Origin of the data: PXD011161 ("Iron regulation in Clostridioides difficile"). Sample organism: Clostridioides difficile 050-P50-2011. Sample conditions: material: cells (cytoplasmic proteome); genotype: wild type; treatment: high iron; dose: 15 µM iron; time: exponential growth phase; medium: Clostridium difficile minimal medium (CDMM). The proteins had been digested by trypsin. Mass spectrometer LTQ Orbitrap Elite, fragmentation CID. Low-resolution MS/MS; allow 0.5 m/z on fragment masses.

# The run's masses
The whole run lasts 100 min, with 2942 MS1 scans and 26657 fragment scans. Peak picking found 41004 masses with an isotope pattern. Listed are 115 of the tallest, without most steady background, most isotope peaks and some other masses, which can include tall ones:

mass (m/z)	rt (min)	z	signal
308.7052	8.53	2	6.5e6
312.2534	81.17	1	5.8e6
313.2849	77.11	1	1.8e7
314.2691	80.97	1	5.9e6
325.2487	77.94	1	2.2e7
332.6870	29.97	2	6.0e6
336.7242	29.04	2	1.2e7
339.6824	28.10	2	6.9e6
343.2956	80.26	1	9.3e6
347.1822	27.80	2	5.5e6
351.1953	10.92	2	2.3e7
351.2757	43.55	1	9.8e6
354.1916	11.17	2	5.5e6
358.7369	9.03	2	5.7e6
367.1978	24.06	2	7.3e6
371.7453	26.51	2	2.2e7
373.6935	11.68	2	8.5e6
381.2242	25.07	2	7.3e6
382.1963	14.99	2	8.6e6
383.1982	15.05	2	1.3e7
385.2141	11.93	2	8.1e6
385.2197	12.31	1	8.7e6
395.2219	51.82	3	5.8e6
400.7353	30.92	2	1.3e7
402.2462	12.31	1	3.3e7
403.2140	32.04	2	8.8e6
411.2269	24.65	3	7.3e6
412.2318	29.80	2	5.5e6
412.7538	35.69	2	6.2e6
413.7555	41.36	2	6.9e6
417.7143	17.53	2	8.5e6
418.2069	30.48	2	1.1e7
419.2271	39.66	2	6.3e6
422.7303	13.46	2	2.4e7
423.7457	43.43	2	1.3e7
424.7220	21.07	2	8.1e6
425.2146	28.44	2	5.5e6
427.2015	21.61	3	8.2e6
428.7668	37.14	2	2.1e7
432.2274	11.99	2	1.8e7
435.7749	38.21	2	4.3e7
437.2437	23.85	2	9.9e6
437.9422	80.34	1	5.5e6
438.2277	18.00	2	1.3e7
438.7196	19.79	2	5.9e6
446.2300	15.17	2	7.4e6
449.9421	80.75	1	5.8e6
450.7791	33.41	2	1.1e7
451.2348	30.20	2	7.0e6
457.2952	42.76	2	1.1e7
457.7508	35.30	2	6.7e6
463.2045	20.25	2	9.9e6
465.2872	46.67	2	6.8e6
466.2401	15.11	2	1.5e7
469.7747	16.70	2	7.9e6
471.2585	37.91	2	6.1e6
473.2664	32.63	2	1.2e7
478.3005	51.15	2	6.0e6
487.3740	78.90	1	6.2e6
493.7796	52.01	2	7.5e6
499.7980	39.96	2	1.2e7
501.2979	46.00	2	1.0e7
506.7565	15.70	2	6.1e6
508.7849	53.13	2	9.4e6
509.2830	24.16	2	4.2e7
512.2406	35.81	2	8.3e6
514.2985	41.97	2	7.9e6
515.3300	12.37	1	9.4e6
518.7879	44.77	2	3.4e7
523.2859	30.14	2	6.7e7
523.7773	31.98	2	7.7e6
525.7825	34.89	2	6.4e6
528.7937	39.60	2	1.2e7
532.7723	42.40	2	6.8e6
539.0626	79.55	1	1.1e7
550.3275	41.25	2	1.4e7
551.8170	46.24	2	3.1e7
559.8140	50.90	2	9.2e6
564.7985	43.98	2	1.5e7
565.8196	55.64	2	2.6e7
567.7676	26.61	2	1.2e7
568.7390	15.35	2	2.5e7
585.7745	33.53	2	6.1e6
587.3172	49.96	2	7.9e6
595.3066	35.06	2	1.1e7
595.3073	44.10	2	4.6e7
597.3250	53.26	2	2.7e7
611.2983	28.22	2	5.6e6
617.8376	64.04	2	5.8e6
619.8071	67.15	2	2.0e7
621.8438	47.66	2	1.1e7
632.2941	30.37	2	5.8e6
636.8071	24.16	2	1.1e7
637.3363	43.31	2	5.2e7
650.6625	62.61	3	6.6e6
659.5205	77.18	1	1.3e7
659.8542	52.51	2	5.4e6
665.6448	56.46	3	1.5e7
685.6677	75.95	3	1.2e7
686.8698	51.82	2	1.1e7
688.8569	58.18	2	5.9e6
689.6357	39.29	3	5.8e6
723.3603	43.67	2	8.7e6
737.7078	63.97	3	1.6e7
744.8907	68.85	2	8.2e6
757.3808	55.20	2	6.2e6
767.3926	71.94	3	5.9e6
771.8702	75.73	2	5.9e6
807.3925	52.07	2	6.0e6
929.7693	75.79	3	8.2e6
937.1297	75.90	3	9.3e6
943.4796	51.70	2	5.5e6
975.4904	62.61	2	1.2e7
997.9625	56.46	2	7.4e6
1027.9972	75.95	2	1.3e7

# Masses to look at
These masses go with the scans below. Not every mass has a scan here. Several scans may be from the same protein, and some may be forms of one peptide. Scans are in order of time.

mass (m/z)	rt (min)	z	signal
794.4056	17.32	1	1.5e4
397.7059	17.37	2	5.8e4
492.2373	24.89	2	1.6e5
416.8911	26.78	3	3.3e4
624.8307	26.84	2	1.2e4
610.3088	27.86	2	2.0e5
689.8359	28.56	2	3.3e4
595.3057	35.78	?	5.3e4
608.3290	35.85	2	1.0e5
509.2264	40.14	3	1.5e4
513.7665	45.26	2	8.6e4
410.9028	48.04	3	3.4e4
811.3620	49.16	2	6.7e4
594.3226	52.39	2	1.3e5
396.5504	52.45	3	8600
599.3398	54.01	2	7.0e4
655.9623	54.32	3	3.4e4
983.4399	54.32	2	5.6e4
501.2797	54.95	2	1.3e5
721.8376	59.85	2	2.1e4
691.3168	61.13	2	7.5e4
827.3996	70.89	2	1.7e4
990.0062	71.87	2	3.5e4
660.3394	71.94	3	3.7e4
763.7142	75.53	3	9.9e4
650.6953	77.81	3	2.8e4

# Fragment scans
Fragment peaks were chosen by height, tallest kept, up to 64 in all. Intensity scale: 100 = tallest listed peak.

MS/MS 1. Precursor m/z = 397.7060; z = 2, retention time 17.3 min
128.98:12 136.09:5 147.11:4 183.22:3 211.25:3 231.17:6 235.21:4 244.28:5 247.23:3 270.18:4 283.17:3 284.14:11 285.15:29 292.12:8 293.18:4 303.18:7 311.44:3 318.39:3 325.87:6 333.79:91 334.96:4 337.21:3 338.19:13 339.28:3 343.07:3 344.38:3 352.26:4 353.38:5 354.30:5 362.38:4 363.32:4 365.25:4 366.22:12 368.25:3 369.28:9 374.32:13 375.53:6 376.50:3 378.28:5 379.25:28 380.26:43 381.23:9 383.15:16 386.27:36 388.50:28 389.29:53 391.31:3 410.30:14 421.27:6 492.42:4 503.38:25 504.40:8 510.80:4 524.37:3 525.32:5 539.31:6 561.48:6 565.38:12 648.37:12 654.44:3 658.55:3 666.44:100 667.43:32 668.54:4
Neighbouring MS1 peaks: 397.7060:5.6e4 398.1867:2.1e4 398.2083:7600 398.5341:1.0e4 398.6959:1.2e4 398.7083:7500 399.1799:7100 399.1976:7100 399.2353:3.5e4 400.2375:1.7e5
What it could be: {"GAYEAGVK": "98%"}
Peak labels:
128.98 12 b2+
136.09 5 immonium Y
147.11 4 y1+
183.22 3 ?
211.25 3 ?
231.17 6 ?
235.21 4 ?
244.28 5 ?
247.23 3 ?
270.18 4 ?
283.17 3 ?
284.14 11 ?
285.15 29 ?
292.12 8 b3+
293.18 4 ?
303.18 7 y3+
311.44 3 ?
318.39 3 ?
325.87 6 ?
333.79 91 y6++
334.96 4 ?
337.21 3 ?
338.19 13 ?
339.28 3 ?
343.07 3 ?
344.38 3 ?
352.26 4 ?
353.38 5 ?
354.30 5 ?
362.38 4 ?
363.32 4 ?
365.25 4 ?
366.22 12 ?
368.25 3 ?
369.28 9 y7++
374.32 13 y4+
375.53 6 ?
376.50 3 ?
378.28 5 ?
379.25 28 ?
380.26 43 ?
381.23 9 ?
383.15 16 ?
386.27 36 ?
388.50 28 ?
389.29 53 ?
391.31 3 ?
410.30 14 ?
421.27 6 b4+
492.42 4 b5+
503.38 25 y5+
504.40 8 y5+ iso1
510.80 4 ?
524.37 3 ?
525.32 5 ?
539.31 6 ?
561.48 6 ?
565.38 12 ?
648.37 12 b7+
654.44 3 ?
658.55 3 ?
666.44 100 y6+
667.43 32 y6+ iso1
668.54 4 ?

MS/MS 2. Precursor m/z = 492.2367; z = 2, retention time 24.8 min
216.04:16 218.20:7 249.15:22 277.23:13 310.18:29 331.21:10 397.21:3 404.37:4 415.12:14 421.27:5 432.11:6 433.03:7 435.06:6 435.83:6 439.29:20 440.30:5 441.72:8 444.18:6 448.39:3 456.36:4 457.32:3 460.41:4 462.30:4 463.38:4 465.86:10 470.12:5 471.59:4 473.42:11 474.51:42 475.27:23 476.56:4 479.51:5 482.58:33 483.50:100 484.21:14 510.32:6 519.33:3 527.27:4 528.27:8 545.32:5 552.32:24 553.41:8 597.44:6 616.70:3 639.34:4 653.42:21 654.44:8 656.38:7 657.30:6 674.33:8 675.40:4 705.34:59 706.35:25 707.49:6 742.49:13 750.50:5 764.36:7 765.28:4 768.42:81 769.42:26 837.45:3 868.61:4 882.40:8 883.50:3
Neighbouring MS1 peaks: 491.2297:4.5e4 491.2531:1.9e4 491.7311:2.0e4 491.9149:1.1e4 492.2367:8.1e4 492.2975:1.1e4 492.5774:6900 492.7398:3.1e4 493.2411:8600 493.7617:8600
What it could be: {"TNDTIEYK": "99%"}
Peak labels:
216.04 16 b2+
218.20 7 ?
249.15 22 ?
277.23 13 ?
310.18 29 y2+
331.21 10 b3+
397.21 3 ?
404.37 4 ?
415.12 14 b4-NH3+
421.27 5 y3-H2O+
432.11 6 ?
433.03 7 ?
435.06 6 ?
435.83 6 ?
439.29 20 y3+
440.30 5 y3+ iso1
441.72 8 y7++
444.18 6 ?
448.39 3 ?
456.36 4 ?
457.32 3 ?
460.41 4 ?
462.30 4 ?
463.38 4 ?
465.86 10 ?
470.12 5 ?
471.59 4 ?
473.42 11 ?
474.51 42 ?
475.27 23 ?
476.56 4 ?
479.51 5 ?
482.58 33 ?
483.50 100 precursor-H2O++
484.21 14 precursor-NH3++
510.32 6 ?
519.33 3 ?
527.27 4 b5-H2O+
528.27 8 b5-NH3+
545.32 5 b5+
552.32 24 y4+
553.41 8 y4+ iso1
597.44 6 ?
616.70 3 ?
639.34 4 ?
653.42 21 y5+
654.44 8 y5+ iso1
656.38 7 b6-H2O+
657.30 6 ?
674.33 8 b6+
675.40 4 b6+ iso1
705.34 59 ?
706.35 25 ?
707.49 6 ?
742.49 13 ?
750.50 5 y6-H2O+
764.36 7 ?
765.28 4 ?
768.42 81 y6+
769.42 26 y6+ iso1
837.45 3 b7+
868.61 4 ?
882.40 8 y7+
883.50 3 y7+ iso1

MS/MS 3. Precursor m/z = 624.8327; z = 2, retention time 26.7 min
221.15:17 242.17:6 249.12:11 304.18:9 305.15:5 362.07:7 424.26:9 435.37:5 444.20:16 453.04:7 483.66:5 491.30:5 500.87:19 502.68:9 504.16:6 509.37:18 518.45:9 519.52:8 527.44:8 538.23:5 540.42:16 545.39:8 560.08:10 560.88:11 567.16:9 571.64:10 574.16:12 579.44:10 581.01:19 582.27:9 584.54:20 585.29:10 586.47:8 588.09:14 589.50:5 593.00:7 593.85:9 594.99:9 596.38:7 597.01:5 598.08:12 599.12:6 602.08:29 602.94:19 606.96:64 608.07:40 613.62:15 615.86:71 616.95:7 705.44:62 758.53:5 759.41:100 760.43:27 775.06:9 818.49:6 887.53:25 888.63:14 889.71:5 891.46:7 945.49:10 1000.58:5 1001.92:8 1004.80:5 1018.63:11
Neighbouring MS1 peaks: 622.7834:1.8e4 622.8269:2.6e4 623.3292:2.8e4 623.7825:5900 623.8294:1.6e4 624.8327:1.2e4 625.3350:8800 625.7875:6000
What it could be: {"TFIKPTQEER": "99%"}
Peak labels:
221.15 17 a2+
242.17 6 ?
249.12 11 b2+
304.18 9 y2+
305.15 5 ?
362.07 7 b3+
424.26 9 ?
435.37 5 ?
444.20 16 y7++
453.04 7 ?
483.66 5 ?
491.30 5 ?
500.87 19 y8++
502.68 9 ?
504.16 6 ?
509.37 18 ?
518.45 9 ?
519.52 8 ?
527.44 8 ?
538.23 5 ?
540.42 16 ?
545.39 8 ?
560.08 10 ?
560.88 11 ?
567.16 9 ?
571.64 10 ?
574.16 12 ?
579.44 10 ?
581.01 19 ?
582.27 9 ?
584.54 20 ?
585.29 10 ?
586.47 8 ?
588.09 14 ?
589.50 5 ?
593.00 7 ?
593.85 9 ?
594.99 9 ?
596.38 7 ?
597.01 5 ?
598.08 12 ?
599.12 6 ?
602.08 29 ?
602.94 19 ?
606.96 64 ?
608.07 40 ?
613.62 15 ?
615.86 71 precursor-H2O++
616.95 7 ?
705.44 62 ?
758.53 5 ?
759.41 100 y6+
760.43 27 y6+ iso1
775.06 9 ?
818.49 6 ?
887.53 25 y7+
888.63 14 y7+ iso1
889.71 5 ?
891.46 7 ?
945.49 10 b8+
1000.58 5 y8+
1001.92 8 ?
1004.80 5 ?
1018.63 11 ?

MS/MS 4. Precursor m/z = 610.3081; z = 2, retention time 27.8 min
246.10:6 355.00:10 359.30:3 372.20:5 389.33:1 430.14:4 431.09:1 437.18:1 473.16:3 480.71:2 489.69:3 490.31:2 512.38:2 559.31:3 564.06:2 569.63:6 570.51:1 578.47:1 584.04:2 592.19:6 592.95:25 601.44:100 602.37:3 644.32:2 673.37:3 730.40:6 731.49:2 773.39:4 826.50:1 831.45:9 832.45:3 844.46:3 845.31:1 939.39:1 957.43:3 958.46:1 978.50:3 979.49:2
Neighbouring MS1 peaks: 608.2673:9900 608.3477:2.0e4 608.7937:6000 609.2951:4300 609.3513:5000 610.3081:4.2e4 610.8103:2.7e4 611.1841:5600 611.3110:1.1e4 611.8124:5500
What it could be: {"QLM[Oxidation]TGNEAIAR": "99%"}
Peak labels:
246.10 6 y2+
355.00 10 ?
359.30 3 y3+
372.20 5 b3-NH3+
389.33 1 ?
430.14 4 y4+
431.09 1 y4+ iso1
437.18 1 ?
473.16 3 b4-NH3+
480.71 2 ?
489.69 3 y9++
490.31 2 ?
512.38 2 ?
559.31 3 y5+
564.06 2 ?
569.63 6 ?
570.51 1 ?
578.47 1 ?
584.04 2 ?
592.19 6 ?
592.95 25 ?
601.44 100 precursor-H2O++
602.37 3 ?
644.32 2 ?
673.37 3 y6+
730.40 6 y7+
731.49 2 y7+ iso1
773.39 4 b7-NH3+
826.50 1 ?
831.45 9 y8+
832.45 3 y8+ iso1
844.46 3 b8-NH3+
845.31 1 b8-NH3+ iso1
939.39 1 ?
957.43 3 b9-NH3+
958.46 1 b9-NH3+ iso1
978.50 3 y9+
979.49 2 y9+ iso1

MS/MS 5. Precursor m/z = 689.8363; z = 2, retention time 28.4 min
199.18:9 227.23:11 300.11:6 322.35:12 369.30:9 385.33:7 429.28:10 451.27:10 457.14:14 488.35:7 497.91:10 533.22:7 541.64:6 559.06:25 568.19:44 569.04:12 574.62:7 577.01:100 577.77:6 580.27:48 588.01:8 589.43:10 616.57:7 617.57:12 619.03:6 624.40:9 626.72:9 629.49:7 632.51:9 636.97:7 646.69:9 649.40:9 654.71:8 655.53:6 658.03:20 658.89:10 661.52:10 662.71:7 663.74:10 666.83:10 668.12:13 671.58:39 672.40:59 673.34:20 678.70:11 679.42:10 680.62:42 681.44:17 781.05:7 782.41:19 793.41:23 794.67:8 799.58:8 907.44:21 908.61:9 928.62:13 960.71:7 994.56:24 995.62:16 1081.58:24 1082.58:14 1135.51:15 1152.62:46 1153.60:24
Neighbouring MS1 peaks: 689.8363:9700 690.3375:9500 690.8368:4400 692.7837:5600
What it could be: {"LIASSNNVEEM[Oxidation]R": "99%"}
Peak labels:
199.18 9 ?
227.23 11 b2+
300.11 6 ?
322.35 12 y2+
369.30 9 ?
385.33 7 b4+
429.28 10 ?
451.27 10 y3+
457.14 14 ?
488.35 7 ?
497.91 10 y8++
533.22 7 ?
541.64 6 y9++
559.06 25 ?
568.19 44 ?
569.04 12 ?
574.62 7 ?
577.01 100 y10++
577.77 6 ?
580.27 48 y4+
588.01 8 ?
589.43 10 ?
616.57 7 ?
617.57 12 ?
619.03 6 ?
624.40 9 ?
626.72 9 ?
629.49 7 ?
632.51 9 ?
636.97 7 ?
646.69 9 ?
649.40 9 ?
654.71 8 ?
655.53 6 ?
658.03 20 ?
658.89 10 ?
661.52 10 ?
662.71 7 ?
663.74 10 ?
666.83 10 ?
668.12 13 ?
671.58 39 ?
672.40 59 ?
673.34 20 ?
678.70 11 ?
679.42 10 y5+
680.62 42 precursor-H2O++
681.44 17 ?
781.05 7 ?
782.41 19 ?
793.41 23 y6+
794.67 8 ?
799.58 8 b8+
907.44 21 y7+
908.61 9 y7+ iso1
928.62 13 b9+
960.71 7 ?
994.56 24 y8+
995.62 16 y8+ iso1
1081.58 24 y9+
1082.58 14 y9+ iso1
1135.51 15 ?
1152.62 46 y10+
1153.60 24 y10+ iso1

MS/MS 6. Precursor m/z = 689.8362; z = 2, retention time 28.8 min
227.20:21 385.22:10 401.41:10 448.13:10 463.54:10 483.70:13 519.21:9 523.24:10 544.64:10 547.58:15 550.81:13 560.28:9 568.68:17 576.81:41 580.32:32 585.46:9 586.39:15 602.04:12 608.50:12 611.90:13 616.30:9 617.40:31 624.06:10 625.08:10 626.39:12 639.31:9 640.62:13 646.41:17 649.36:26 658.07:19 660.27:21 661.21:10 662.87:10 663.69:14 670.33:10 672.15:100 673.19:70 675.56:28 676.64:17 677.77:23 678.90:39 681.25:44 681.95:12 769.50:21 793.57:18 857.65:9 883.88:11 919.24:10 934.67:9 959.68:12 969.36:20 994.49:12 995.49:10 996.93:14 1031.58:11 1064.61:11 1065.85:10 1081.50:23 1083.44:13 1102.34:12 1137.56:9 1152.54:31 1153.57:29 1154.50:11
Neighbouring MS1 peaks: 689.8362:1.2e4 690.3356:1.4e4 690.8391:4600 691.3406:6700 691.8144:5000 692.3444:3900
The same precursor as scan 5 and at about the same time. Recurring here: that scan's b2+, b4+, y4+, y8+, y9+, y10+ and y10++.
What it could be: {"LIASSNNVEEM[Oxidation]R": "99%"}
Peak labels:
227.20 21 b2+
385.22 10 b4+
401.41 10 ?
448.13 10 ?
463.54 10 ?
483.70 13 ?
519.21 9 ?
523.24 10 ?
544.64 10 ?
547.58 15 ?
550.81 13 ?
560.28 9 ?
568.68 17 ?
576.81 41 y10++
580.32 32 y4+
585.46 9 ?
586.39 15 b6+
602.04 12 ?
608.50 12 ?
611.90 13 ?
616.30 9 ?
617.40 31 ?
624.06 10 ?
625.08 10 ?
626.39 12 ?
639.31 9 ?
640.62 13 ?
646.41 17 ?
649.36 26 ?
658.07 19 ?
660.27 21 ?
661.21 10 ?
662.87 10 ?
663.69 14 ?
670.33 10 ?
672.15 100 ?
673.19 70 ?
675.56 28 ?
676.64 17 ?
677.77 23 ?
678.90 39 ?
681.25 44 precursor-H2O++
681.95 12 ?
769.50 21 ?
793.57 18 ?
857.65 9 ?
883.88 11 ?
919.24 10 ?
934.67 9 ?
959.68 12 ?
969.36 20 ?
994.49 12 y8+
995.49 10 ?
996.93 14 ?
1031.58 11 ?
1064.61 11 ?
1065.85 10 ?
1081.50 23 y9+
1083.44 13 ?
1102.34 12 ?
1137.56 9 ?
1152.54 31 y10+
1153.57 29 ?
1154.50 11 ?

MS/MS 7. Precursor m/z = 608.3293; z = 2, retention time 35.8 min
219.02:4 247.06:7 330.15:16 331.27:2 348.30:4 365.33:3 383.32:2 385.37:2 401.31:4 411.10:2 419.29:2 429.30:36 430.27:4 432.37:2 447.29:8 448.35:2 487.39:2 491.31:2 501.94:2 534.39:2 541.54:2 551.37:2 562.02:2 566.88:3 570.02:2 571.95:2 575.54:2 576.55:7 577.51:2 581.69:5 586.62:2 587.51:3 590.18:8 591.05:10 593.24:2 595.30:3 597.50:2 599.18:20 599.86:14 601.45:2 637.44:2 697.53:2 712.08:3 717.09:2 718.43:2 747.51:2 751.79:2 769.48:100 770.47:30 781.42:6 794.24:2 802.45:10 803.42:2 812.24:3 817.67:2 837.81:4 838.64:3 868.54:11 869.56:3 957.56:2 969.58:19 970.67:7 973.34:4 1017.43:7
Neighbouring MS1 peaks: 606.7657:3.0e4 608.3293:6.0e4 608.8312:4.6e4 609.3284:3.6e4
What it could be: {"M[Oxidation]VTVPANAQIR": "99%"}
Peak labels:
219.02 4 ?
247.06 7 b2+
330.15 16 b3-H2O+
331.27 2 ?
348.30 4 b3+
365.33 3 ?
383.32 2 ?
385.37 2 y7++
401.31 4 ?
411.10 2 ?
419.29 2 ?
429.30 36 b4-H2O+
430.27 4 ?
432.37 2 ?
447.29 8 b4+
448.35 2 b4+ iso1
487.39 2 y4+
491.31 2 ?
501.94 2 ?
534.39 2 ?
541.54 2 ?
551.37 2 ?
562.02 2 ?
566.88 3 ?
570.02 2 ?
571.95 2 ?
575.54 2 ?
576.55 7 ?
577.51 2 ?
581.69 5 ?
586.62 2 ?
587.51 3 ?
590.18 8 ?
591.05 10 ?
593.24 2 ?
595.30 3 ?
597.50 2 ?
599.18 20 precursor-H2O++
599.86 14 ?
601.45 2 y5+
637.44 2 ?
697.53 2 ?
712.08 3 ?
717.09 2 ?
718.43 2 ?
747.51 2 ?
751.79 2 ?
769.48 100 y7+
770.47 30 y7+ iso1
781.42 6 ?
794.24 2 ?
802.45 10 ?
803.42 2 ?
812.24 3 ?
817.67 2 ?
837.81 4 ?
838.64 3 ?
868.54 11 y8+
869.56 3 y8+ iso1
957.56 2 ?
969.58 19 y9+
970.67 7 y9+ iso1
973.34 4 ?
1017.43 7 ?

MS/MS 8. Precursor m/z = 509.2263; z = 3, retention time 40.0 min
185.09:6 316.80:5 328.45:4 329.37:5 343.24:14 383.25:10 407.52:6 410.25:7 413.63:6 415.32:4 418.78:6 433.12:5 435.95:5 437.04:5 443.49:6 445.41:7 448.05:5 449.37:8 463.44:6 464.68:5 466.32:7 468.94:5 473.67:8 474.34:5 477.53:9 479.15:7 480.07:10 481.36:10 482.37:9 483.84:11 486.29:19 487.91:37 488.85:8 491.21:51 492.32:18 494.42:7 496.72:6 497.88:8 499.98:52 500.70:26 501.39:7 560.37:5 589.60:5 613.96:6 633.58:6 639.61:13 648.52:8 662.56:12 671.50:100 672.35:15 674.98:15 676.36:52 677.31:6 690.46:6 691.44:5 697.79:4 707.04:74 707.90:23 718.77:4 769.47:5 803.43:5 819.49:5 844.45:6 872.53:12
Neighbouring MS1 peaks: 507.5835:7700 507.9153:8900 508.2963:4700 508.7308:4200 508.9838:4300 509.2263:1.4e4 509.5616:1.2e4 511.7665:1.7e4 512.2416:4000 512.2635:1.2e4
What it could be: {"IADM[Oxidation]IM[Oxidation]EGFDHSK": "98%"}
Peak labels:
185.09 6 b2+
316.80 5 ?
328.45 4 ?
329.37 5 ?
343.24 14 ?
383.25 10 ?
407.52 6 ?
410.25 7 ?
413.63 6 ?
415.32 4 ?
418.78 6 ?
433.12 5 ?
435.95 5 ?
437.04 5 ?
443.49 6 ?
445.41 7 ?
448.05 5 ?
449.37 8 ?
463.44 6 ?
464.68 5 ?
466.32 7 ?
468.94 5 ?
473.67 8 ?
474.34 5 ?
477.53 9 ?
479.15 7 ?
480.07 10 ?
481.36 10 ?
482.37 9 ?
483.84 11 y8++
486.29 19 y4+
487.91 37 ?
488.85 8 ?
491.21 51 ?
492.32 18 ?
494.42 7 ?
496.72 6 ?
497.88 8 ?
499.98 52 ?
500.70 26 ?
501.39 7 ?
560.37 5 b5+
589.60 5 ?
613.96 6 y10++
633.58 6 ?
639.61 13 ?
648.52 8 ?
662.56 12 ?
671.50 100 y11++
672.35 15 ?
674.98 15 ?
676.36 52 ?
677.31 6 ?
690.46 6 ?
691.44 5 ?
697.79 4 ?
707.04 74 y12++
707.90 23 ?
718.77 4 ?
769.47 5 ?
803.43 5 ?
819.49 5 y7+
844.45 6 ?
872.53 12 ?

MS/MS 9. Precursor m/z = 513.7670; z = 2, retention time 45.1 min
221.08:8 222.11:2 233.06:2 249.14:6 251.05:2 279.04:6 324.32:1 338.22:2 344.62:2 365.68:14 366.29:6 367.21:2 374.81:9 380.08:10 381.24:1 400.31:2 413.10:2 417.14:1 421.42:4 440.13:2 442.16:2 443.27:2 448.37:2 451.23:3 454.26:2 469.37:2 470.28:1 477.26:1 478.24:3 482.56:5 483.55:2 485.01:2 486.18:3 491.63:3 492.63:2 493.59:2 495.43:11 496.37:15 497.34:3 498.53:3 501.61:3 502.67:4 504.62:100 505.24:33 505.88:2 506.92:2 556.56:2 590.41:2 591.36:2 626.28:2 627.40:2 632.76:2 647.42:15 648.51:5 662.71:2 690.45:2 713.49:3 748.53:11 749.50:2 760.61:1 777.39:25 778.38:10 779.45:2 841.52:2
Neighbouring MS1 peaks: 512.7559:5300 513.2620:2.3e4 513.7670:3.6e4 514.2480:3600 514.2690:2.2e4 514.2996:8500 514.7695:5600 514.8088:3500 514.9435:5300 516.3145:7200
What it could be: {"YDTPVLYR": "95%"}
Peak labels:
221.08 8 ?
222.11 2 ?
233.06 2 ?
249.14 6 ?
251.05 2 ?
279.04 6 b2+
324.32 1 ?
338.22 2 ?
344.62 2 ?
365.68 14 y6-H2O++
366.29 6 ?
367.21 2 ?
374.81 9 y6++
380.08 10 b3+
381.24 1 b3+ iso1
400.31 2 ?
413.10 2 ?
417.14 1 ?
421.42 4 ?
440.13 2 ?
442.16 2 ?
443.27 2 ?
448.37 2 ?
451.23 3 y3+
454.26 2 ?
469.37 2 ?
470.28 1 ?
477.26 1 ?
478.24 3 ?
482.56 5 ?
483.55 2 ?
485.01 2 ?
486.18 3 ?
491.63 3 ?
492.63 2 ?
493.59 2 ?
495.43 11 ?
496.37 15 ?
497.34 3 ?
498.53 3 ?
501.61 3 ?
502.67 4 ?
504.62 100 precursor-H2O++
505.24 33 ?
505.88 2 ?
506.92 2 ?
556.56 2 ?
590.41 2 ?
591.36 2 ?
626.28 2 ?
627.40 2 ?
632.76 2 ?
647.42 15 y5+
648.51 5 y5+ iso1
662.71 2 ?
690.45 2 ?
713.49 3 ?
748.53 11 y6+
749.50 2 y6+ iso1
760.61 1 ?
777.39 25 ?
778.38 10 ?
779.45 2 ?
841.52 2 ?

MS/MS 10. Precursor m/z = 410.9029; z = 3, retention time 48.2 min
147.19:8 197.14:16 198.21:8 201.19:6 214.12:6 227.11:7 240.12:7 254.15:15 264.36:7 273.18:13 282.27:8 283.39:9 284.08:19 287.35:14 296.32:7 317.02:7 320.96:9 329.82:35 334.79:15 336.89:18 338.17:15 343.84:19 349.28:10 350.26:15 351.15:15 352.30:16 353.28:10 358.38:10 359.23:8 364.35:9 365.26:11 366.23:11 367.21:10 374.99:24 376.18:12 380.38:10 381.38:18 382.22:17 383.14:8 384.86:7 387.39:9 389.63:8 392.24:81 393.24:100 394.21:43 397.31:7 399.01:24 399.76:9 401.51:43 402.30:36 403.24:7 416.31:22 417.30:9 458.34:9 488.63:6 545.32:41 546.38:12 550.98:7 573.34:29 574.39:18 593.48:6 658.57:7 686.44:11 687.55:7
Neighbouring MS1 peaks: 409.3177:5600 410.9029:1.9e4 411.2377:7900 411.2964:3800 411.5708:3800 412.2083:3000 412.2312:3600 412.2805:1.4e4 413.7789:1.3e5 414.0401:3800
What it could be: {"TKEVDIEGLVK": "98%"}
Peak labels:
147.19 8 y1+
197.14 16 ?
198.21 8 ?
201.19 6 ?
214.12 6 ?
227.11 7 ?
240.12 7 ?
254.15 15 ?
264.36 7 ?
273.18 13 y5++
282.27 8 ?
283.39 9 ?
284.08 19 ?
287.35 14 b5++
296.32 7 ?
317.02 7 ?
320.96 9 ?
329.82 35 y6++
334.79 15 ?
336.89 18 ?
338.17 15 ?
343.84 19 b6++
349.28 10 ?
350.26 15 ?
351.15 15 ?
352.30 16 ?
353.28 10 ?
358.38 10 ?
359.23 8 ?
364.35 9 ?
365.26 11 ?
366.23 11 ?
367.21 10 ?
374.99 24 ?
376.18 12 ?
380.38 10 ?
381.38 18 ?
382.22 17 ?
383.14 8 ?
384.86 7 ?
387.39 9 y7++
389.63 8 ?
392.24 81 ?
393.24 100 ?
394.21 43 ?
397.31 7 ?
399.01 24 ?
399.76 9 ?
401.51 43 ?
402.30 36 ?
403.24 7 ?
416.31 22 y4+
417.30 9 ?
458.34 9 b4+
488.63 6 ?
545.32 41 y5+
546.38 12 y5+ iso1
550.98 7 ?
573.34 29 b5+
574.39 18 ?
593.48 6 ?
658.57 7 y6+
686.44 11 b6+
687.55 7 ?

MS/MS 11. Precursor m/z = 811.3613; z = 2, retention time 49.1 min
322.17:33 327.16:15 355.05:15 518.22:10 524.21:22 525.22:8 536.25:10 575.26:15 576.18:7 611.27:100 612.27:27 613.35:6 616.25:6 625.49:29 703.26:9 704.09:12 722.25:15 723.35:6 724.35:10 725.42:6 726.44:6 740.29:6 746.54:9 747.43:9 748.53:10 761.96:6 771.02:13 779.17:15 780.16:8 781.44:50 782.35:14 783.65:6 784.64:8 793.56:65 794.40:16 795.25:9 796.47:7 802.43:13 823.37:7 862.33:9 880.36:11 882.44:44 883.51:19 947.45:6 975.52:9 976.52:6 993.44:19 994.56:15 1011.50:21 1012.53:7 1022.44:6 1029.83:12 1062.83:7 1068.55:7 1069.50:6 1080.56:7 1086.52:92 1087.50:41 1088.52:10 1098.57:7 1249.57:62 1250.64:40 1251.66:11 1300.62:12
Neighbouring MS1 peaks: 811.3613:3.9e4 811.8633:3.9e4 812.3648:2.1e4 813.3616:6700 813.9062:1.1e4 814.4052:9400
What it could be: {"ESGVYGM[Oxidation]TGISSDFR": "99%"}
Peak labels:
322.17 33 y2+
327.16 15 ?
355.05 15 ?
518.22 10 b5-H2O+
524.21 22 y4+
525.22 8 y4+ iso1
536.25 10 b5+
575.26 15 b6-H2O+
576.18 7 b6-H2O+ iso1
611.27 100 y5+
612.27 27 y5+ iso1
613.35 6 ?
616.25 6 y11-H2O++
625.49 29 y11++
703.26 9 y13++
704.09 12 ?
722.25 15 b7-H2O+
723.35 6 b7-H2O+ iso1
724.35 10 y6+
725.42 6 ?
726.44 6 ?
740.29 6 b7+
746.54 9 ?
747.43 9 ?
748.53 10 ?
761.96 6 ?
771.02 13 ?
779.17 15 ?
780.16 8 ?
781.44 50 y7+
782.35 14 y7+ iso1
783.65 6 ?
784.64 8 ?
793.56 65 ?
794.40 16 ?
795.25 9 ?
796.47 7 ?
802.43 13 precursor-H2O++
823.37 7 b8-H2O+
862.33 9 ?
880.36 11 b9-H2O+
882.44 44 y8+
883.51 19 y8+ iso1
947.45 6 ?
975.52 9 ?
976.52 6 ?
993.44 19 b10-H2O+
994.56 15 b10-H2O+ iso1
1011.50 21 b10+
1012.53 7 ?
1022.44 6 ?
1029.83 12 ?
1062.83 7 ?
1068.55 7 y10-H2O+
1069.50 6 ?
1080.56 7 b11-H2O+
1086.52 92 y10+
1087.50 41 y10+ iso1
1088.52 10 ?
1098.57 7 b11+
1249.57 62 y11+
1250.64 40 y11+ iso1
1251.66 11 ?
1300.62 12 b13+

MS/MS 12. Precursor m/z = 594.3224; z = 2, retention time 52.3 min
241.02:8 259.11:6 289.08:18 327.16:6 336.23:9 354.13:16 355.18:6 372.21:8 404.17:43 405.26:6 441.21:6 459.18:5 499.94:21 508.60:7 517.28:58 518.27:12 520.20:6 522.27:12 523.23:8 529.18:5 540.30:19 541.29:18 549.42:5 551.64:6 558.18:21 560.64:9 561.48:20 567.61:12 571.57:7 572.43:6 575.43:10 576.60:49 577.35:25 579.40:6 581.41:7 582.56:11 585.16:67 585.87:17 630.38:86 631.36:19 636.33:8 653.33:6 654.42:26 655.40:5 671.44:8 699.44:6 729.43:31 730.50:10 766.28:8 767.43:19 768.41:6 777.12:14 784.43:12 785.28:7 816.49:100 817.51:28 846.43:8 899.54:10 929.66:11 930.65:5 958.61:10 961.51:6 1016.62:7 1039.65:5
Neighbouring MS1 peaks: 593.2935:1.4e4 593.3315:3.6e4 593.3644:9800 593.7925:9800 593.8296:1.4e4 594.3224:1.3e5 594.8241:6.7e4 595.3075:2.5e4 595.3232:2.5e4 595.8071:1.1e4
What it could be: {"GNSISVILDNR": "99%"}
Peak labels:
241.02 8 b3-H2O+
259.11 6 b3+
289.08 18 y2+
327.16 6 ?
336.23 9 ?
354.13 16 b4-H2O+
355.18 6 ?
372.21 8 b4+
404.17 43 y3+
405.26 6 y3+ iso1
441.21 6 b5-H2O+
459.18 5 b5+
499.94 21 y9-H2O++
508.60 7 ?
517.28 58 y4+
518.27 12 y4+ iso1
520.20 6 ?
522.27 12 ?
523.23 8 ?
529.18 5 ?
540.30 19 b6-H2O+
541.29 18 ?
549.42 5 ?
551.64 6 ?
558.18 21 b6+
560.64 9 ?
561.48 20 ?
567.61 12 ?
571.57 7 ?
572.43 6 ?
575.43 10 ?
576.60 49 ?
577.35 25 ?
579.40 6 ?
581.41 7 ?
582.56 11 ?
585.16 67 precursor-H2O++
585.87 17 ?
630.38 86 y5+
631.36 19 y5+ iso1
636.33 8 ?
653.33 6 b7-H2O+
654.42 26 b7-NH3+
655.40 5 b7-NH3+ iso1
671.44 8 b7+
699.44 6 ?
729.43 31 y6+
730.50 10 y6+ iso1
766.28 8 ?
767.43 19 b8-NH3+
768.41 6 b8-NH3+ iso1
777.12 14 ?
784.43 12 b8+
785.28 7 b8+ iso1
816.49 100 y7+
817.51 28 y7+ iso1
846.43 8 ?
899.54 10 b9+
929.66 11 y8+
930.65 5 y8+ iso1
958.61 10 ?
961.51 6 ?
1016.62 7 y9+
1039.65 5 ?

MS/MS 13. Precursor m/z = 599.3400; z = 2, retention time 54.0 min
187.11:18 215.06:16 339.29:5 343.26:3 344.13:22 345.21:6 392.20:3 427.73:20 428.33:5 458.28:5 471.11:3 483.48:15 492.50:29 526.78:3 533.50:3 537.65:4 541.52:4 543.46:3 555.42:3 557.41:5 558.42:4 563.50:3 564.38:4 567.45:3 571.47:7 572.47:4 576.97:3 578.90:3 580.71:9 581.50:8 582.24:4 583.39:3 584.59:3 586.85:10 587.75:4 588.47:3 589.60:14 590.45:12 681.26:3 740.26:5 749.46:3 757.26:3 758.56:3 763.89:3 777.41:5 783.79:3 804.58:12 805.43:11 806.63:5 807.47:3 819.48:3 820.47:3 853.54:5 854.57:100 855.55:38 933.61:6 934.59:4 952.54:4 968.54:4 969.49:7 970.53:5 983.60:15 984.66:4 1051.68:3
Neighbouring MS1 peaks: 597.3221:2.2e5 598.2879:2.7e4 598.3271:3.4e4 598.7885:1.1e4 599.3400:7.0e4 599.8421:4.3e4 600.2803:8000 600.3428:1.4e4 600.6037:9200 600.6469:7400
What it could be: {"DVEPGEIIVVK": "99%"}
Peak labels:
187.11 18 a2+
215.06 16 b2+
339.29 5 ?
343.26 3 ?
344.13 22 b3+
345.21 6 y3+
392.20 3 ?
427.73 20 y8++
428.33 5 ?
458.28 5 y4+
471.11 3 ?
483.48 15 y9-H2O++
492.50 29 y9++
526.78 3 ?
533.50 3 ?
537.65 4 ?
541.52 4 ?
543.46 3 ?
555.42 3 ?
557.41 5 ?
558.42 4 ?
563.50 3 ?
564.38 4 ?
567.45 3 ?
571.47 7 y5+
572.47 4 ?
576.97 3 ?
578.90 3 ?
580.71 9 ?
581.50 8 ?
582.24 4 ?
583.39 3 ?
584.59 3 ?
586.85 10 ?
587.75 4 ?
588.47 3 ?
589.60 14 ?
590.45 12 ?
681.26 3 ?
740.26 5 b7+
749.46 3 ?
757.26 3 ?
758.56 3 ?
763.89 3 ?
777.41 5 ?
783.79 3 ?
804.58 12 ?
805.43 11 ?
806.63 5 ?
807.47 3 ?
819.48 3 ?
820.47 3 ?
853.54 5 b8+
854.57 100 y8+
855.55 38 y8+ iso1
933.61 6 ?
934.59 4 ?
952.54 4 b9+
968.54 4 ?
969.49 7 ?
970.53 5 ?
983.60 15 y9+
984.66 4 y9+ iso1
1051.68 3 b10+

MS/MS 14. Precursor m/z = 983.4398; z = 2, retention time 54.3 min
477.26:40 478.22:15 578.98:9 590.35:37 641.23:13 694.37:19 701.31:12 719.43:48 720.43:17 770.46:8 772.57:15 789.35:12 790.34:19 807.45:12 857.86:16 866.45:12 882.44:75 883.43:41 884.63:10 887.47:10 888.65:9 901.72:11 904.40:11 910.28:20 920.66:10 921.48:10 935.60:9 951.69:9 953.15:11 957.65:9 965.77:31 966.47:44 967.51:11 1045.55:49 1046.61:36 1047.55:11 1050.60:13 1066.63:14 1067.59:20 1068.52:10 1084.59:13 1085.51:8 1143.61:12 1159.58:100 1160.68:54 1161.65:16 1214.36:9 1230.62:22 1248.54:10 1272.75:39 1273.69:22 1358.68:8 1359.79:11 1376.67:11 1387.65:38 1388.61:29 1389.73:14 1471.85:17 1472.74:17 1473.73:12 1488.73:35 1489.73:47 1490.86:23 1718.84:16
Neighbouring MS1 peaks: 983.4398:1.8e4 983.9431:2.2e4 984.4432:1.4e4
What it could be: {"FSNETDLNYYEINDTK": "99%"}
Peak labels:
477.26 40 y4+
478.22 15 b4+
578.98 9 ?
590.35 37 y5+
641.23 13 ?
694.37 19 b6+ or y11++
701.31 12 y6-H2O+
719.43 48 y6+
720.43 17 y6+ iso1
770.46 8 ?
772.57 15 ?
789.35 12 b7-H2O+
790.34 19 b7-NH3+
807.45 12 b7+
857.86 16 ?
866.45 12 y14++
882.44 75 y7+
883.43 41 y7+ iso1
884.63 10 ?
887.47 10 ?
888.65 9 ?
901.72 11 ?
904.40 11 b8-NH3+
910.28 20 ?
920.66 10 ?
921.48 10 b8+
935.60 9 ?
951.69 9 ?
953.15 11 ?
957.65 9 ?
965.77 31 ?
966.47 44 ?
967.51 11 ?
1045.55 49 y8+
1046.61 36 y8+ iso1
1047.55 11 ?
1050.60 13 ?
1066.63 14 ?
1067.59 20 ?
1068.52 10 ?
1084.59 13 b9+
1085.51 8 b9+ iso1
1143.61 12 ?
1159.58 100 y9+
1160.68 54 y9+ iso1
1161.65 16 ?
1214.36 9 ?
1230.62 22 b10-NH3+
1248.54 10 ?
1272.75 39 y10+
1273.69 22 y10+ iso1
1358.68 8 b11-H2O+
1359.79 11 ?
1376.67 11 b11+
1387.65 38 y11+
1388.61 29 y11+ iso1
1389.73 14 ?
1471.85 17 ?
1472.74 17 b12-NH3+
1473.73 12 b12-NH3+ iso1
1488.73 35 y12+
1489.73 47 b12+
1490.86 23 b12+ iso1
1718.84 16 b14+

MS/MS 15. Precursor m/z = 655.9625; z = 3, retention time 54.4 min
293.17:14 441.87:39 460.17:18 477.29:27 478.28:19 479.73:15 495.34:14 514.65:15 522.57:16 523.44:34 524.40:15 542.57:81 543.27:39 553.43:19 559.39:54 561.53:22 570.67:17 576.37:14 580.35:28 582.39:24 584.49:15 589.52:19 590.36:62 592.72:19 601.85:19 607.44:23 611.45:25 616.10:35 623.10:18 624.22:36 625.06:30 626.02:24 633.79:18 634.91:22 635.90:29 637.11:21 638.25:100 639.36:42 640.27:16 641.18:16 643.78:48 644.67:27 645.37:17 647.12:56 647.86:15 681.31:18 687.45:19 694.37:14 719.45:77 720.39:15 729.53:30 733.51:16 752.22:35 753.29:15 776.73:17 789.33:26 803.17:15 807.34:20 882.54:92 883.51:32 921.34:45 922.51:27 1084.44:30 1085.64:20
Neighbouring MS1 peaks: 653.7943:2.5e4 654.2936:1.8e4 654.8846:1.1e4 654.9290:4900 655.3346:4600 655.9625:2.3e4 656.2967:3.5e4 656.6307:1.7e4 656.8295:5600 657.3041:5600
The same neutral mass as scan 14, in a different charge state and at about the same time. Shared peaks include scan 14's b7+, b8+, b9+, y4+, y5+, y6+ and y7+.
What it could be: {"FSNETDLNYYEINDTK": "99%"}
Peak labels:
293.17 14 ?
441.87 39 y7++
460.17 18 b4-H2O+ or y4-NH3+
477.29 27 y4+
478.28 19 ?
479.73 15 ?
495.34 14 ?
514.65 15 ?
522.57 16 ?
523.44 34 y8++
524.40 15 ?
542.57 81 b9++
543.27 39 ?
553.43 19 ?
559.39 54 ?
561.53 22 ?
570.67 17 ?
576.37 14 ?
580.35 28 y9++
582.39 24 ?
584.49 15 ?
589.52 19 ?
590.36 62 y5+
592.72 19 ?
601.85 19 ?
607.44 23 ?
611.45 25 ?
616.10 35 ?
623.10 18 ?
624.22 36 b10++
625.06 30 ?
626.02 24 ?
633.79 18 ?
634.91 22 ?
635.90 29 ?
637.11 21 ?
638.25 100 ?
639.36 42 ?
640.27 16 ?
641.18 16 ?
643.78 48 ?
644.67 27 ?
645.37 17 ?
647.12 56 ?
647.86 15 ?
681.31 18 ?
687.45 19 ?
694.37 14 b6+ or y11++
719.45 77 y6+
720.39 15 y6+ iso1
729.53 30 ?
733.51 16 ?
752.22 35 ?
753.29 15 ?
776.73 17 ?
789.33 26 b7-H2O+
803.17 15 ?
807.34 20 b7+
882.54 92 y7+
883.51 32 y7+ iso1
921.34 45 b8+
922.51 27 b8+ iso1
1084.44 30 b9+
1085.64 20 b9+ iso1

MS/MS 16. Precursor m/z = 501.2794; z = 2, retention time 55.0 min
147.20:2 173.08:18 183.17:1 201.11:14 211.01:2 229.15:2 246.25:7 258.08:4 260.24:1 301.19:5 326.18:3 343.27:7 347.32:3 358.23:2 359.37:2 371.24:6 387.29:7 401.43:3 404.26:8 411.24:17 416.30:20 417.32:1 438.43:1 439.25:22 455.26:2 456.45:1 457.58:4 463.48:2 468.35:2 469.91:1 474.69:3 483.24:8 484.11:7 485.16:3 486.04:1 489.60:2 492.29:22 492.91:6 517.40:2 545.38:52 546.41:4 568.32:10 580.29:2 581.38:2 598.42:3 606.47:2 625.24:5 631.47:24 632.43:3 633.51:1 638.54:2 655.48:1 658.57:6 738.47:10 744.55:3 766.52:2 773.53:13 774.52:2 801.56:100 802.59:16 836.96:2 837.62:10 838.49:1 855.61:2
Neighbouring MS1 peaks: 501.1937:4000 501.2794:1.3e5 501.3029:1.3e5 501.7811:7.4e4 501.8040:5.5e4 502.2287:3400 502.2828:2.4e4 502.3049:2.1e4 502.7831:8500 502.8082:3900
Against scan 10, the neutral mass is about 229.14 Da lighter. The peaks in common include that scan's y1+, y4+, y5+, y6+ and y7++.
What it could be: {"EVDIEGLVK": "99%"}
Peak labels:
147.20 2 y1+
173.08 18 ?
183.17 1 ?
201.11 14 a2+
211.01 2 ?
229.15 2 ?
246.25 7 y2+
258.08 4 ?
260.24 1 ?
301.19 5 ?
326.18 3 b3-H2O+
343.27 7 ?
347.32 3 ?
358.23 2 ?
359.37 2 ?
371.24 6 ?
387.29 7 y7++
401.43 3 ?
404.26 8 ?
411.24 17 ?
416.30 20 y4+
417.32 1 y4+ iso1
438.43 1 ?
439.25 22 b4-H2O+
455.26 2 ?
456.45 1 ?
457.58 4 ?
463.48 2 ?
468.35 2 ?
469.91 1 ?
474.69 3 ?
483.24 8 ?
484.11 7 ?
485.16 3 ?
486.04 1 ?
489.60 2 ?
492.29 22 precursor-H2O++
492.91 6 ?
517.40 2 ?
545.38 52 y5+
546.41 4 y5+ iso1
568.32 10 b5-H2O+
580.29 2 ?
581.38 2 ?
598.42 3 ?
606.47 2 ?
625.24 5 b6-H2O+
631.47 24 ?
632.43 3 ?
633.51 1 ?
638.54 2 ?
655.48 1 ?
658.57 6 y6+
738.47 10 b7-H2O+
744.55 3 ?
766.52 2 ?
773.53 13 y7+
774.52 2 y7+ iso1
801.56 100 ?
802.59 16 ?
836.96 2 ?
837.62 10 b8-H2O+
838.49 1 b8-H2O+ iso1
855.61 2 ?

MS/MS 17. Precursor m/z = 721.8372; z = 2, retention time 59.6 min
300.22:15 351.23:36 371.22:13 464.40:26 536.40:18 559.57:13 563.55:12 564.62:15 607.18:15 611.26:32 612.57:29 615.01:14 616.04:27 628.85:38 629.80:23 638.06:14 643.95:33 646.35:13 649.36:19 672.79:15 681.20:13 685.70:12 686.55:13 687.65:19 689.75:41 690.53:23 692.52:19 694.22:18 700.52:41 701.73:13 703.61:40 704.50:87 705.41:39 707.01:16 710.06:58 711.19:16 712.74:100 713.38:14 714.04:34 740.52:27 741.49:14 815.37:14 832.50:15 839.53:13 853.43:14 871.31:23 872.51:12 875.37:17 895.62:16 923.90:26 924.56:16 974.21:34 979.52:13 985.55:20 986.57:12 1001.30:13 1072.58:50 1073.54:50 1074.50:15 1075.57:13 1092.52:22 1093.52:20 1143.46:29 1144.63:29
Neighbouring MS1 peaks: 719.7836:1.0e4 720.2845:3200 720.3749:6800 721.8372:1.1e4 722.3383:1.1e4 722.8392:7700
What it could be: {"ADIASNMEFLGM[Oxidation]K": "99%"}
Peak labels:
300.22 15 b3+
351.23 36 y3+
371.22 13 b4+
464.40 26 y4+
536.40 18 ?
559.57 13 ?
563.55 12 ?
564.62 15 ?
607.18 15 ?
611.26 32 y5+
612.57 29 ?
615.01 14 ?
616.04 27 ?
628.85 38 y11++
629.80 23 ?
638.06 14 ?
643.95 33 ?
646.35 13 ?
649.36 19 ?
672.79 15 ?
681.20 13 ?
685.70 12 ?
686.55 13 y12++ or b7-NH3+
687.65 19 ?
689.75 41 ?
690.53 23 ?
692.52 19 ?
694.22 18 ?
700.52 41 ?
701.73 13 ?
703.61 40 b7+
704.50 87 ?
705.41 39 ?
707.01 16 ?
710.06 58 ?
711.19 16 ?
712.74 100 precursor-H2O++
713.38 14 ?
714.04 34 ?
740.52 27 y6+
741.49 14 y6+ iso1
815.37 14 b8-NH3+
832.50 15 b8+
839.53 13 ?
853.43 14 y7-H2O+
871.31 23 y7+
872.51 12 ?
875.37 17 ?
895.62 16 ?
923.90 26 ?
924.56 16 ?
974.21 34 ?
979.52 13 b9+
985.55 20 y8+
986.57 12 y8+ iso1
1001.30 13 ?
1072.58 50 y9+
1073.54 50 ?
1074.50 15 ?
1075.57 13 ?
1092.52 22 b10+
1093.52 20 ?
1143.46 29 y10+
1144.63 29 ?

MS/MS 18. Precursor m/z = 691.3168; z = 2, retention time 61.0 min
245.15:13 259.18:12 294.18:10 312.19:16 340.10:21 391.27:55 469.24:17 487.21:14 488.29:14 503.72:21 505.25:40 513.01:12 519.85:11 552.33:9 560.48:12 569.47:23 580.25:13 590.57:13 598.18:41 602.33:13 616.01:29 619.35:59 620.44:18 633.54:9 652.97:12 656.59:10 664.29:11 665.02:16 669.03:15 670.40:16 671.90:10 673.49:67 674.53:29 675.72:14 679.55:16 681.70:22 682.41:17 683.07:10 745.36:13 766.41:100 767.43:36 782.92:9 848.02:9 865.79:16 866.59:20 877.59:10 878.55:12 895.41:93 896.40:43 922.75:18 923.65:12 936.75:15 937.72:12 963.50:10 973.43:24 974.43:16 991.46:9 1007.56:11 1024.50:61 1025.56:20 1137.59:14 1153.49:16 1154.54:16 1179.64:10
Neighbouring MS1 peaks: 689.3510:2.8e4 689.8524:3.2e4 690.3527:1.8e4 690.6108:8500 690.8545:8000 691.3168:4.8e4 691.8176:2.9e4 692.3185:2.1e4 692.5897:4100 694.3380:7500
What it could be: {"EDIEEFNNPFK": "99%"}
Peak labels:
245.15 13 b2+
259.18 12 ?
294.18 10 y2+
312.19 16 ?
340.10 21 b3-H2O+
391.27 55 y3+
469.24 17 b4-H2O+
487.21 14 b4+
488.29 14 ?
503.72 21 ?
505.25 40 y4+
513.01 12 ?
519.85 11 ?
552.33 9 ?
560.48 12 ?
569.47 23 y9++
580.25 13 ?
590.57 13 ?
598.18 41 b5-H2O+
602.33 13 y5-NH3+
616.01 29 ?
619.35 59 y5+
620.44 18 y5+ iso1
633.54 9 ?
652.97 12 ?
656.59 10 ?
664.29 11 ?
665.02 16 ?
669.03 15 ?
670.40 16 ?
671.90 10 ?
673.49 67 ?
674.53 29 ?
675.72 14 ?
679.55 16 ?
681.70 22 ?
682.41 17 precursor-H2O++
683.07 10 ?
745.36 13 b6-H2O+
766.41 100 y6+
767.43 36 y6+ iso1
782.92 9 ?
848.02 9 ?
865.79 16 ?
866.59 20 ?
877.59 10 ?
878.55 12 ?
895.41 93 y7+
896.40 43 y7+ iso1
922.75 18 ?
923.65 12 ?
936.75 15 ?
937.72 12 ?
963.50 10 ?
973.43 24 b8-H2O+
974.43 16 ?
991.46 9 b8+
1007.56 11 ?
1024.50 61 y8+
1025.56 20 y8+ iso1
1137.59 14 y9+
1153.49 16 ?
1154.54 16 ?
1179.64 10 ?

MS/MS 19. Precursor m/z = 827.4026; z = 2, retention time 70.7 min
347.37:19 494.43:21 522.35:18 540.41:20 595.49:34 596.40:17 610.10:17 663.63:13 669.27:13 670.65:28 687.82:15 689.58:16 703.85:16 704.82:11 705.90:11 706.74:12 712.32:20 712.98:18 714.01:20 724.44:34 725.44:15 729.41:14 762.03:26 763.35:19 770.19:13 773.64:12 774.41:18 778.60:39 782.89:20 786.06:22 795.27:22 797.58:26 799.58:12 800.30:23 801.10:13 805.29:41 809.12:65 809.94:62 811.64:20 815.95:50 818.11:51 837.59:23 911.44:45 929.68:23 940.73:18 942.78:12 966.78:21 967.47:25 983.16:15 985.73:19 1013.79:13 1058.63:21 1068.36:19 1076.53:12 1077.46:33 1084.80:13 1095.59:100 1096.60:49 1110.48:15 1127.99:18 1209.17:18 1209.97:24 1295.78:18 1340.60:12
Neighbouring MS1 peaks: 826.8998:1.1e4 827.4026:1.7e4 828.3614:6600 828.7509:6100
What it could be: unassigned

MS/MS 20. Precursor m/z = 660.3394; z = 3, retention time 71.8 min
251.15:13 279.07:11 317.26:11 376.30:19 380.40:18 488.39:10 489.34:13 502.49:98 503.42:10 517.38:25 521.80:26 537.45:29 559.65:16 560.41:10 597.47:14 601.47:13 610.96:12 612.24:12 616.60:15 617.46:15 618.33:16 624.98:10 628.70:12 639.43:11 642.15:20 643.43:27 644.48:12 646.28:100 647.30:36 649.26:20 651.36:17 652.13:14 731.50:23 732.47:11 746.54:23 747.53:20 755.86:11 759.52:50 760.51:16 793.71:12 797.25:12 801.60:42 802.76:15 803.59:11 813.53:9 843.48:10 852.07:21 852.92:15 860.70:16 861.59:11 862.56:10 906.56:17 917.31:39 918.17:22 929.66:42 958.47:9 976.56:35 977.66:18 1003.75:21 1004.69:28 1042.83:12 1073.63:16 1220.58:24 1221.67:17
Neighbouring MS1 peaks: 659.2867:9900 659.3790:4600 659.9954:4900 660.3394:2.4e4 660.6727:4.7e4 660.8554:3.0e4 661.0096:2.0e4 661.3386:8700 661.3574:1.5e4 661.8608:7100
What it could be: {"IYVIEENDPFIEEQIK": "99%"}
Peak labels:
251.15 13 ?
279.07 11 ?
317.26 11 ?
376.30 19 b3+
380.40 18 y6++
488.39 10 ?
489.34 13 b4+
502.49 98 y8++
503.42 10 ?
517.38 25 y4+
521.80 26 ?
537.45 29 b9++
559.65 16 ?
560.41 10 ?
597.47 14 ?
601.47 13 ?
610.96 12 b10++
612.24 12 ?
616.60 15 ?
617.46 15 ?
618.33 16 ?
624.98 10 ?
628.70 12 ?
639.43 11 ?
642.15 20 ?
643.43 27 ?
644.48 12 ?
646.28 100 y5+
647.30 36 y5+ iso1
649.26 20 ?
651.36 17 ?
652.13 14 ?
731.50 23 ?
732.47 11 ?
746.54 23 ?
747.53 20 ?
755.86 11 ?
759.52 50 y6+
760.51 16 y6+ iso1
793.71 12 ?
797.25 12 ?
801.60 42 ?
802.76 15 ?
803.59 11 ?
813.53 9 ?
843.48 10 ?
852.07 21 y14++
852.92 15 ?
860.70 16 b14++
861.59 11 ?
862.56 10 ?
906.56 17 y7+
917.31 39 b15++
918.17 22 ?
929.66 42 ?
958.47 9 ?
976.56 35 b8+
977.66 18 b8+ iso1
1003.75 21 y8+
1004.69 28 ?
1042.83 12 ?
1073.63 16 b9+
1220.58 24 b10+
1221.67 17 b10+ iso1

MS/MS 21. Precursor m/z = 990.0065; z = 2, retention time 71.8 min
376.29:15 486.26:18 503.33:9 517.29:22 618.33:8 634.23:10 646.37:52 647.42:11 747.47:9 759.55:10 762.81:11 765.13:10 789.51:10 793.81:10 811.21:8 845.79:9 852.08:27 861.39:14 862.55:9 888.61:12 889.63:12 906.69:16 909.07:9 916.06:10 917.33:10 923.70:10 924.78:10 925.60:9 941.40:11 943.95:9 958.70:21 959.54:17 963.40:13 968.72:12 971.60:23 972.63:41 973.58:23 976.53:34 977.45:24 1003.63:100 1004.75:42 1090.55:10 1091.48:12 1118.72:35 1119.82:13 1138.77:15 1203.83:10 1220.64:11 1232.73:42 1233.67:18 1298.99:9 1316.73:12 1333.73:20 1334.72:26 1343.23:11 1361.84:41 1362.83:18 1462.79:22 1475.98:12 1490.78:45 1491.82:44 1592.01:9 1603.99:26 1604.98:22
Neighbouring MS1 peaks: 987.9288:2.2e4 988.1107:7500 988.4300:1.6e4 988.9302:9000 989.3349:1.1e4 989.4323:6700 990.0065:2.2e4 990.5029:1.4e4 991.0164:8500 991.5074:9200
Same neutral mass as scan 20, in a different charge state and at about the same time. Recurring here: scan 20's b8+, b10+, y4+, y5+, y6+, y7+, y8+ and y14++.
What it could be: {"IYVIEENDPFIEEQIK": "99%"}
Peak labels:
376.29 15 b3+
486.26 18 ?
503.33 9 ?
517.29 22 y4+
618.33 8 b5+
634.23 10 ?
646.37 52 y5+
647.42 11 y5+ iso1
747.47 9 b6+
759.55 10 y6+
762.81 11 ?
765.13 10 ?
789.51 10 ?
793.81 10 ?
811.21 8 ?
845.79 9 ?
852.08 27 y14++
861.39 14 b7+
862.55 9 b7+ iso1
888.61 12 y7-H2O+
889.63 12 ?
906.69 16 y7+
909.07 9 ?
916.06 10 ?
917.33 10 ?
923.70 10 ?
924.78 10 ?
925.60 9 ?
941.40 11 ?
943.95 9 ?
958.70 21 ?
959.54 17 ?
963.40 13 ?
968.72 12 ?
971.60 23 ?
972.63 41 ?
973.58 23 ?
976.53 34 b8+
977.45 24 b8+ iso1
1003.63 100 y8+
1004.75 42 y8+ iso1
1090.55 10 ?
1091.48 12 ?
1118.72 35 y9+
1119.82 13 y9+ iso1
1138.77 15 ?
1203.83 10 ?
1220.64 11 b10+
1232.73 42 y10+
1233.67 18 y10+ iso1
1298.99 9 ?
1316.73 12 b11-NH3+
1333.73 20 b11+
1334.72 26 ?
1343.23 11 ?
1361.84 41 y11+
1362.83 18 y11+ iso1
1462.79 22 b12+
1475.98 12 ?
1490.78 45 y12+
1491.82 44 y12+ iso1
1592.01 9 ?
1603.99 26 y13+
1604.98 22 y13+ iso1

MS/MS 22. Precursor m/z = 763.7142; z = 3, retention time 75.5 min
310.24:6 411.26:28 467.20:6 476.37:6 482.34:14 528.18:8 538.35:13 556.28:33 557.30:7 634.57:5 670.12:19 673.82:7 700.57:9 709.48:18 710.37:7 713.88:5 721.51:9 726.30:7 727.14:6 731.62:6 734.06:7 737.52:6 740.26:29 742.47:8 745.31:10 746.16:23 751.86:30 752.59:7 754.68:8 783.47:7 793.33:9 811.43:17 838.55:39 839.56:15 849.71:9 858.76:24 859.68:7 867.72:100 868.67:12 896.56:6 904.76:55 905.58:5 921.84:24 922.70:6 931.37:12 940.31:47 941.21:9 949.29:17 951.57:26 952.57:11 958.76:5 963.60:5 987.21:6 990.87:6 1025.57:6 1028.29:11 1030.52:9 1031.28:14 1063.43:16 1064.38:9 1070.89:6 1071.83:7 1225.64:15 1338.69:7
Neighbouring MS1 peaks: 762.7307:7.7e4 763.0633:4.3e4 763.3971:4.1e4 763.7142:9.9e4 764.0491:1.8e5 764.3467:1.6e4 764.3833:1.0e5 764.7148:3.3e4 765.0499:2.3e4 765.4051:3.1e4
What it could be: {"YASAYPGTPSTEILENIATYK": "99%"}
Peak labels:
310.24 6 y2+
411.26 28 y3+
467.20 6 ?
476.37 6 y8++
482.34 14 y4+
528.18 8 ?
538.35 13 b5-H2O+
556.28 33 b5+
557.30 7 b5+ iso1
634.57 5 ?
670.12 19 b13++
673.82 7 ?
700.57 9 ?
709.48 18 y6+
710.37 7 ?
713.88 5 ?
721.51 9 ?
726.30 7 ?
727.14 6 ?
731.62 6 ?
734.06 7 ?
737.52 6 ?
740.26 29 y13++
742.47 8 ?
745.31 10 ?
746.16 23 ?
751.86 30 ?
752.59 7 ?
754.68 8 ?
783.47 7 a8+
793.33 9 b8-H2O+
811.43 17 b8+
838.55 39 y7+
839.56 15 y7+ iso1
849.71 9 ?
858.76 24 ?
859.68 7 ?
867.72 100 y16++
868.67 12 ?
896.56 6 ?
904.76 55 b17++
905.58 5 ?
921.84 24 ?
922.70 6 ?
931.37 12 ?
940.31 47 b18++
941.21 9 ?
949.29 17 y17++
951.57 26 y8+
952.57 11 y8+ iso1
958.76 5 ?
963.60 5 ?
987.21 6 ?
990.87 6 ?
1025.57 6 ?
1028.29 11 y19++
1030.52 9 ?
1031.28 14 ?
1063.43 16 ?
1064.38 9 ?
1070.89 6 ?
1071.83 7 ?
1225.64 15 b12+
1338.69 7 b13+

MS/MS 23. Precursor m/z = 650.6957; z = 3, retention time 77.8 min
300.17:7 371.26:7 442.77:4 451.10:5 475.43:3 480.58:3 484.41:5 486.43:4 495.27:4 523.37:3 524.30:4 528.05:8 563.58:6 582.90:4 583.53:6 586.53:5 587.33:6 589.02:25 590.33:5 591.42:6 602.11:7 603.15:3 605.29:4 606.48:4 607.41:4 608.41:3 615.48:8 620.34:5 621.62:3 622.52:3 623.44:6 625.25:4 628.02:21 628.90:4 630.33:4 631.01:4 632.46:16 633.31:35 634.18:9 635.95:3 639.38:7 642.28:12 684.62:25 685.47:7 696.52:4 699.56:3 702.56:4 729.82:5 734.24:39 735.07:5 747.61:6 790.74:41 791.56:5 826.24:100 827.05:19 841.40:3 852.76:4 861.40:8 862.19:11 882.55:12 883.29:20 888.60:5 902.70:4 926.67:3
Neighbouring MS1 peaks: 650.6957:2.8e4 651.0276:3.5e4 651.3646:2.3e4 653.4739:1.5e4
What it could be: {"DAIALVLEAVAHPEFGAVK": "99%"}
Peak labels:
300.17 7 ?
371.26 7 b4+
442.77 4 ?
451.10 5 ?
475.43 3 ?
480.58 3 ?
484.41 5 b5+
486.43 4 ?
495.27 4 ?
523.37 3 ?
524.30 4 ?
528.05 8 ?
563.58 6 ?
582.90 4 ?
583.53 6 b6+
586.53 5 ?
587.33 6 ?
589.02 25 y17+++
590.33 5 ?
591.42 6 ?
602.11 7 ?
603.15 3 ?
605.29 4 ?
606.48 4 ?
607.41 4 ?
608.41 3 ?
615.48 8 ?
620.34 5 ?
621.62 3 ?
622.52 3 ?
623.44 6 ?
625.25 4 ?
628.02 21 y12++
628.90 4 ?
630.33 4 ?
631.01 4 ?
632.46 16 y6-H2O+
633.31 35 y6-NH3+
634.18 9 y6-NH3+ iso1
635.95 3 ?
639.38 7 ?
642.28 12 ?
684.62 25 y13++
685.47 7 ?
696.52 4 b7+
699.56 3 ?
702.56 4 ?
729.82 5 ?
734.24 39 y14++
735.07 5 ?
747.61 6 ?
790.74 41 y15++
791.56 5 ?
826.24 100 y16++
827.05 19 ?
841.40 3 ?
852.76 4 ?
861.40 8 ?
862.19 11 ?
882.55 12 y17++
883.29 20 ?
888.60 5 ?
902.70 4 ?
926.67 3 ?

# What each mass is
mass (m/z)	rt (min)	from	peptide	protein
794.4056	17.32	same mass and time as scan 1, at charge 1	GAYEAGVK	iorA
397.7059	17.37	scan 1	GAYEAGVK	iorA
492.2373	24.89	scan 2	TNDTIEYK	iorA
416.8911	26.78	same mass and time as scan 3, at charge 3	TFIKPTQEER	purF
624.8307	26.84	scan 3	TFIKPTQEER	purF
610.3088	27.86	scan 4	QLM[Oxidation]TGNEAIAR	iorA
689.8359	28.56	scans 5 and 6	LIASSNNVEEM[Oxidation]R	purF
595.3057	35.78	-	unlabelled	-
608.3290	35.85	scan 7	M[Oxidation]VTVPANAQIR	iorA
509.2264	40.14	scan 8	IADM[Oxidation]IM[Oxidation]EGFDHSK	Membrane protein (A0A2S1QMD7)
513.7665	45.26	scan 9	YDTPVLYR	iorA
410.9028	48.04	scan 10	TKEVDIEGLVK	iorA
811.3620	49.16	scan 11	ESGVYGM[Oxidation]TGISSDFR	ackA
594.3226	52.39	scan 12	GNSISVILDNR	iorA
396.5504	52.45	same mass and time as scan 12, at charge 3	GNSISVILDNR	iorA
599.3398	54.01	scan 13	DVEPGEIIVVK	purF
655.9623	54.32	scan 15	FSNETDLNYYEINDTK	iorA
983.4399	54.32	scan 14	FSNETDLNYYEINDTK	iorA
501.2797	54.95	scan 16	EVDIEGLVK	iorA
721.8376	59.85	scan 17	ADIASNMEFLGM[Oxidation]K	ackA
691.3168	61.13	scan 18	EDIEEFNNPFK	iorA
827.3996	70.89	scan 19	unlabelled	-
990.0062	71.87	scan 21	IYVIEENDPFIEEQIK	iorA
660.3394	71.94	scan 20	IYVIEENDPFIEEQIK	iorA
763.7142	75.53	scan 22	YASAYPGTPSTEILENIATYK	iorA
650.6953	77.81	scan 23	DAIALVLEAVAHPEFGAVK	ackA

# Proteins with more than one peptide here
- Scans 1, 2, 4, 7, 9, 10, 12, 14, 15, 16, 18, 20, 21 and 22: 12 peptides of Indolepyruvate oxidoreductase subunit IorA (iorA, Q181W5). These scans cover residues 3-42, 151-158, 190-200, 214-229, 276-291, 322-329, 434-444, 466-476 and 525-535 of its 595 residues.
- Scans 3, 5, 6 and 13: 3 peptides of Amidophosphoribosyltransferase (purF, A0AAX3H3F6). These scans cover residues 208-218, 314-323 and 396-407 of its 455 residues.
- Scans 11, 17 and 23: 3 peptides of Acetate kinase (ackA, Q18B36). These scans cover residues 63-81, 272-286 and 342-354 of its 398 residues.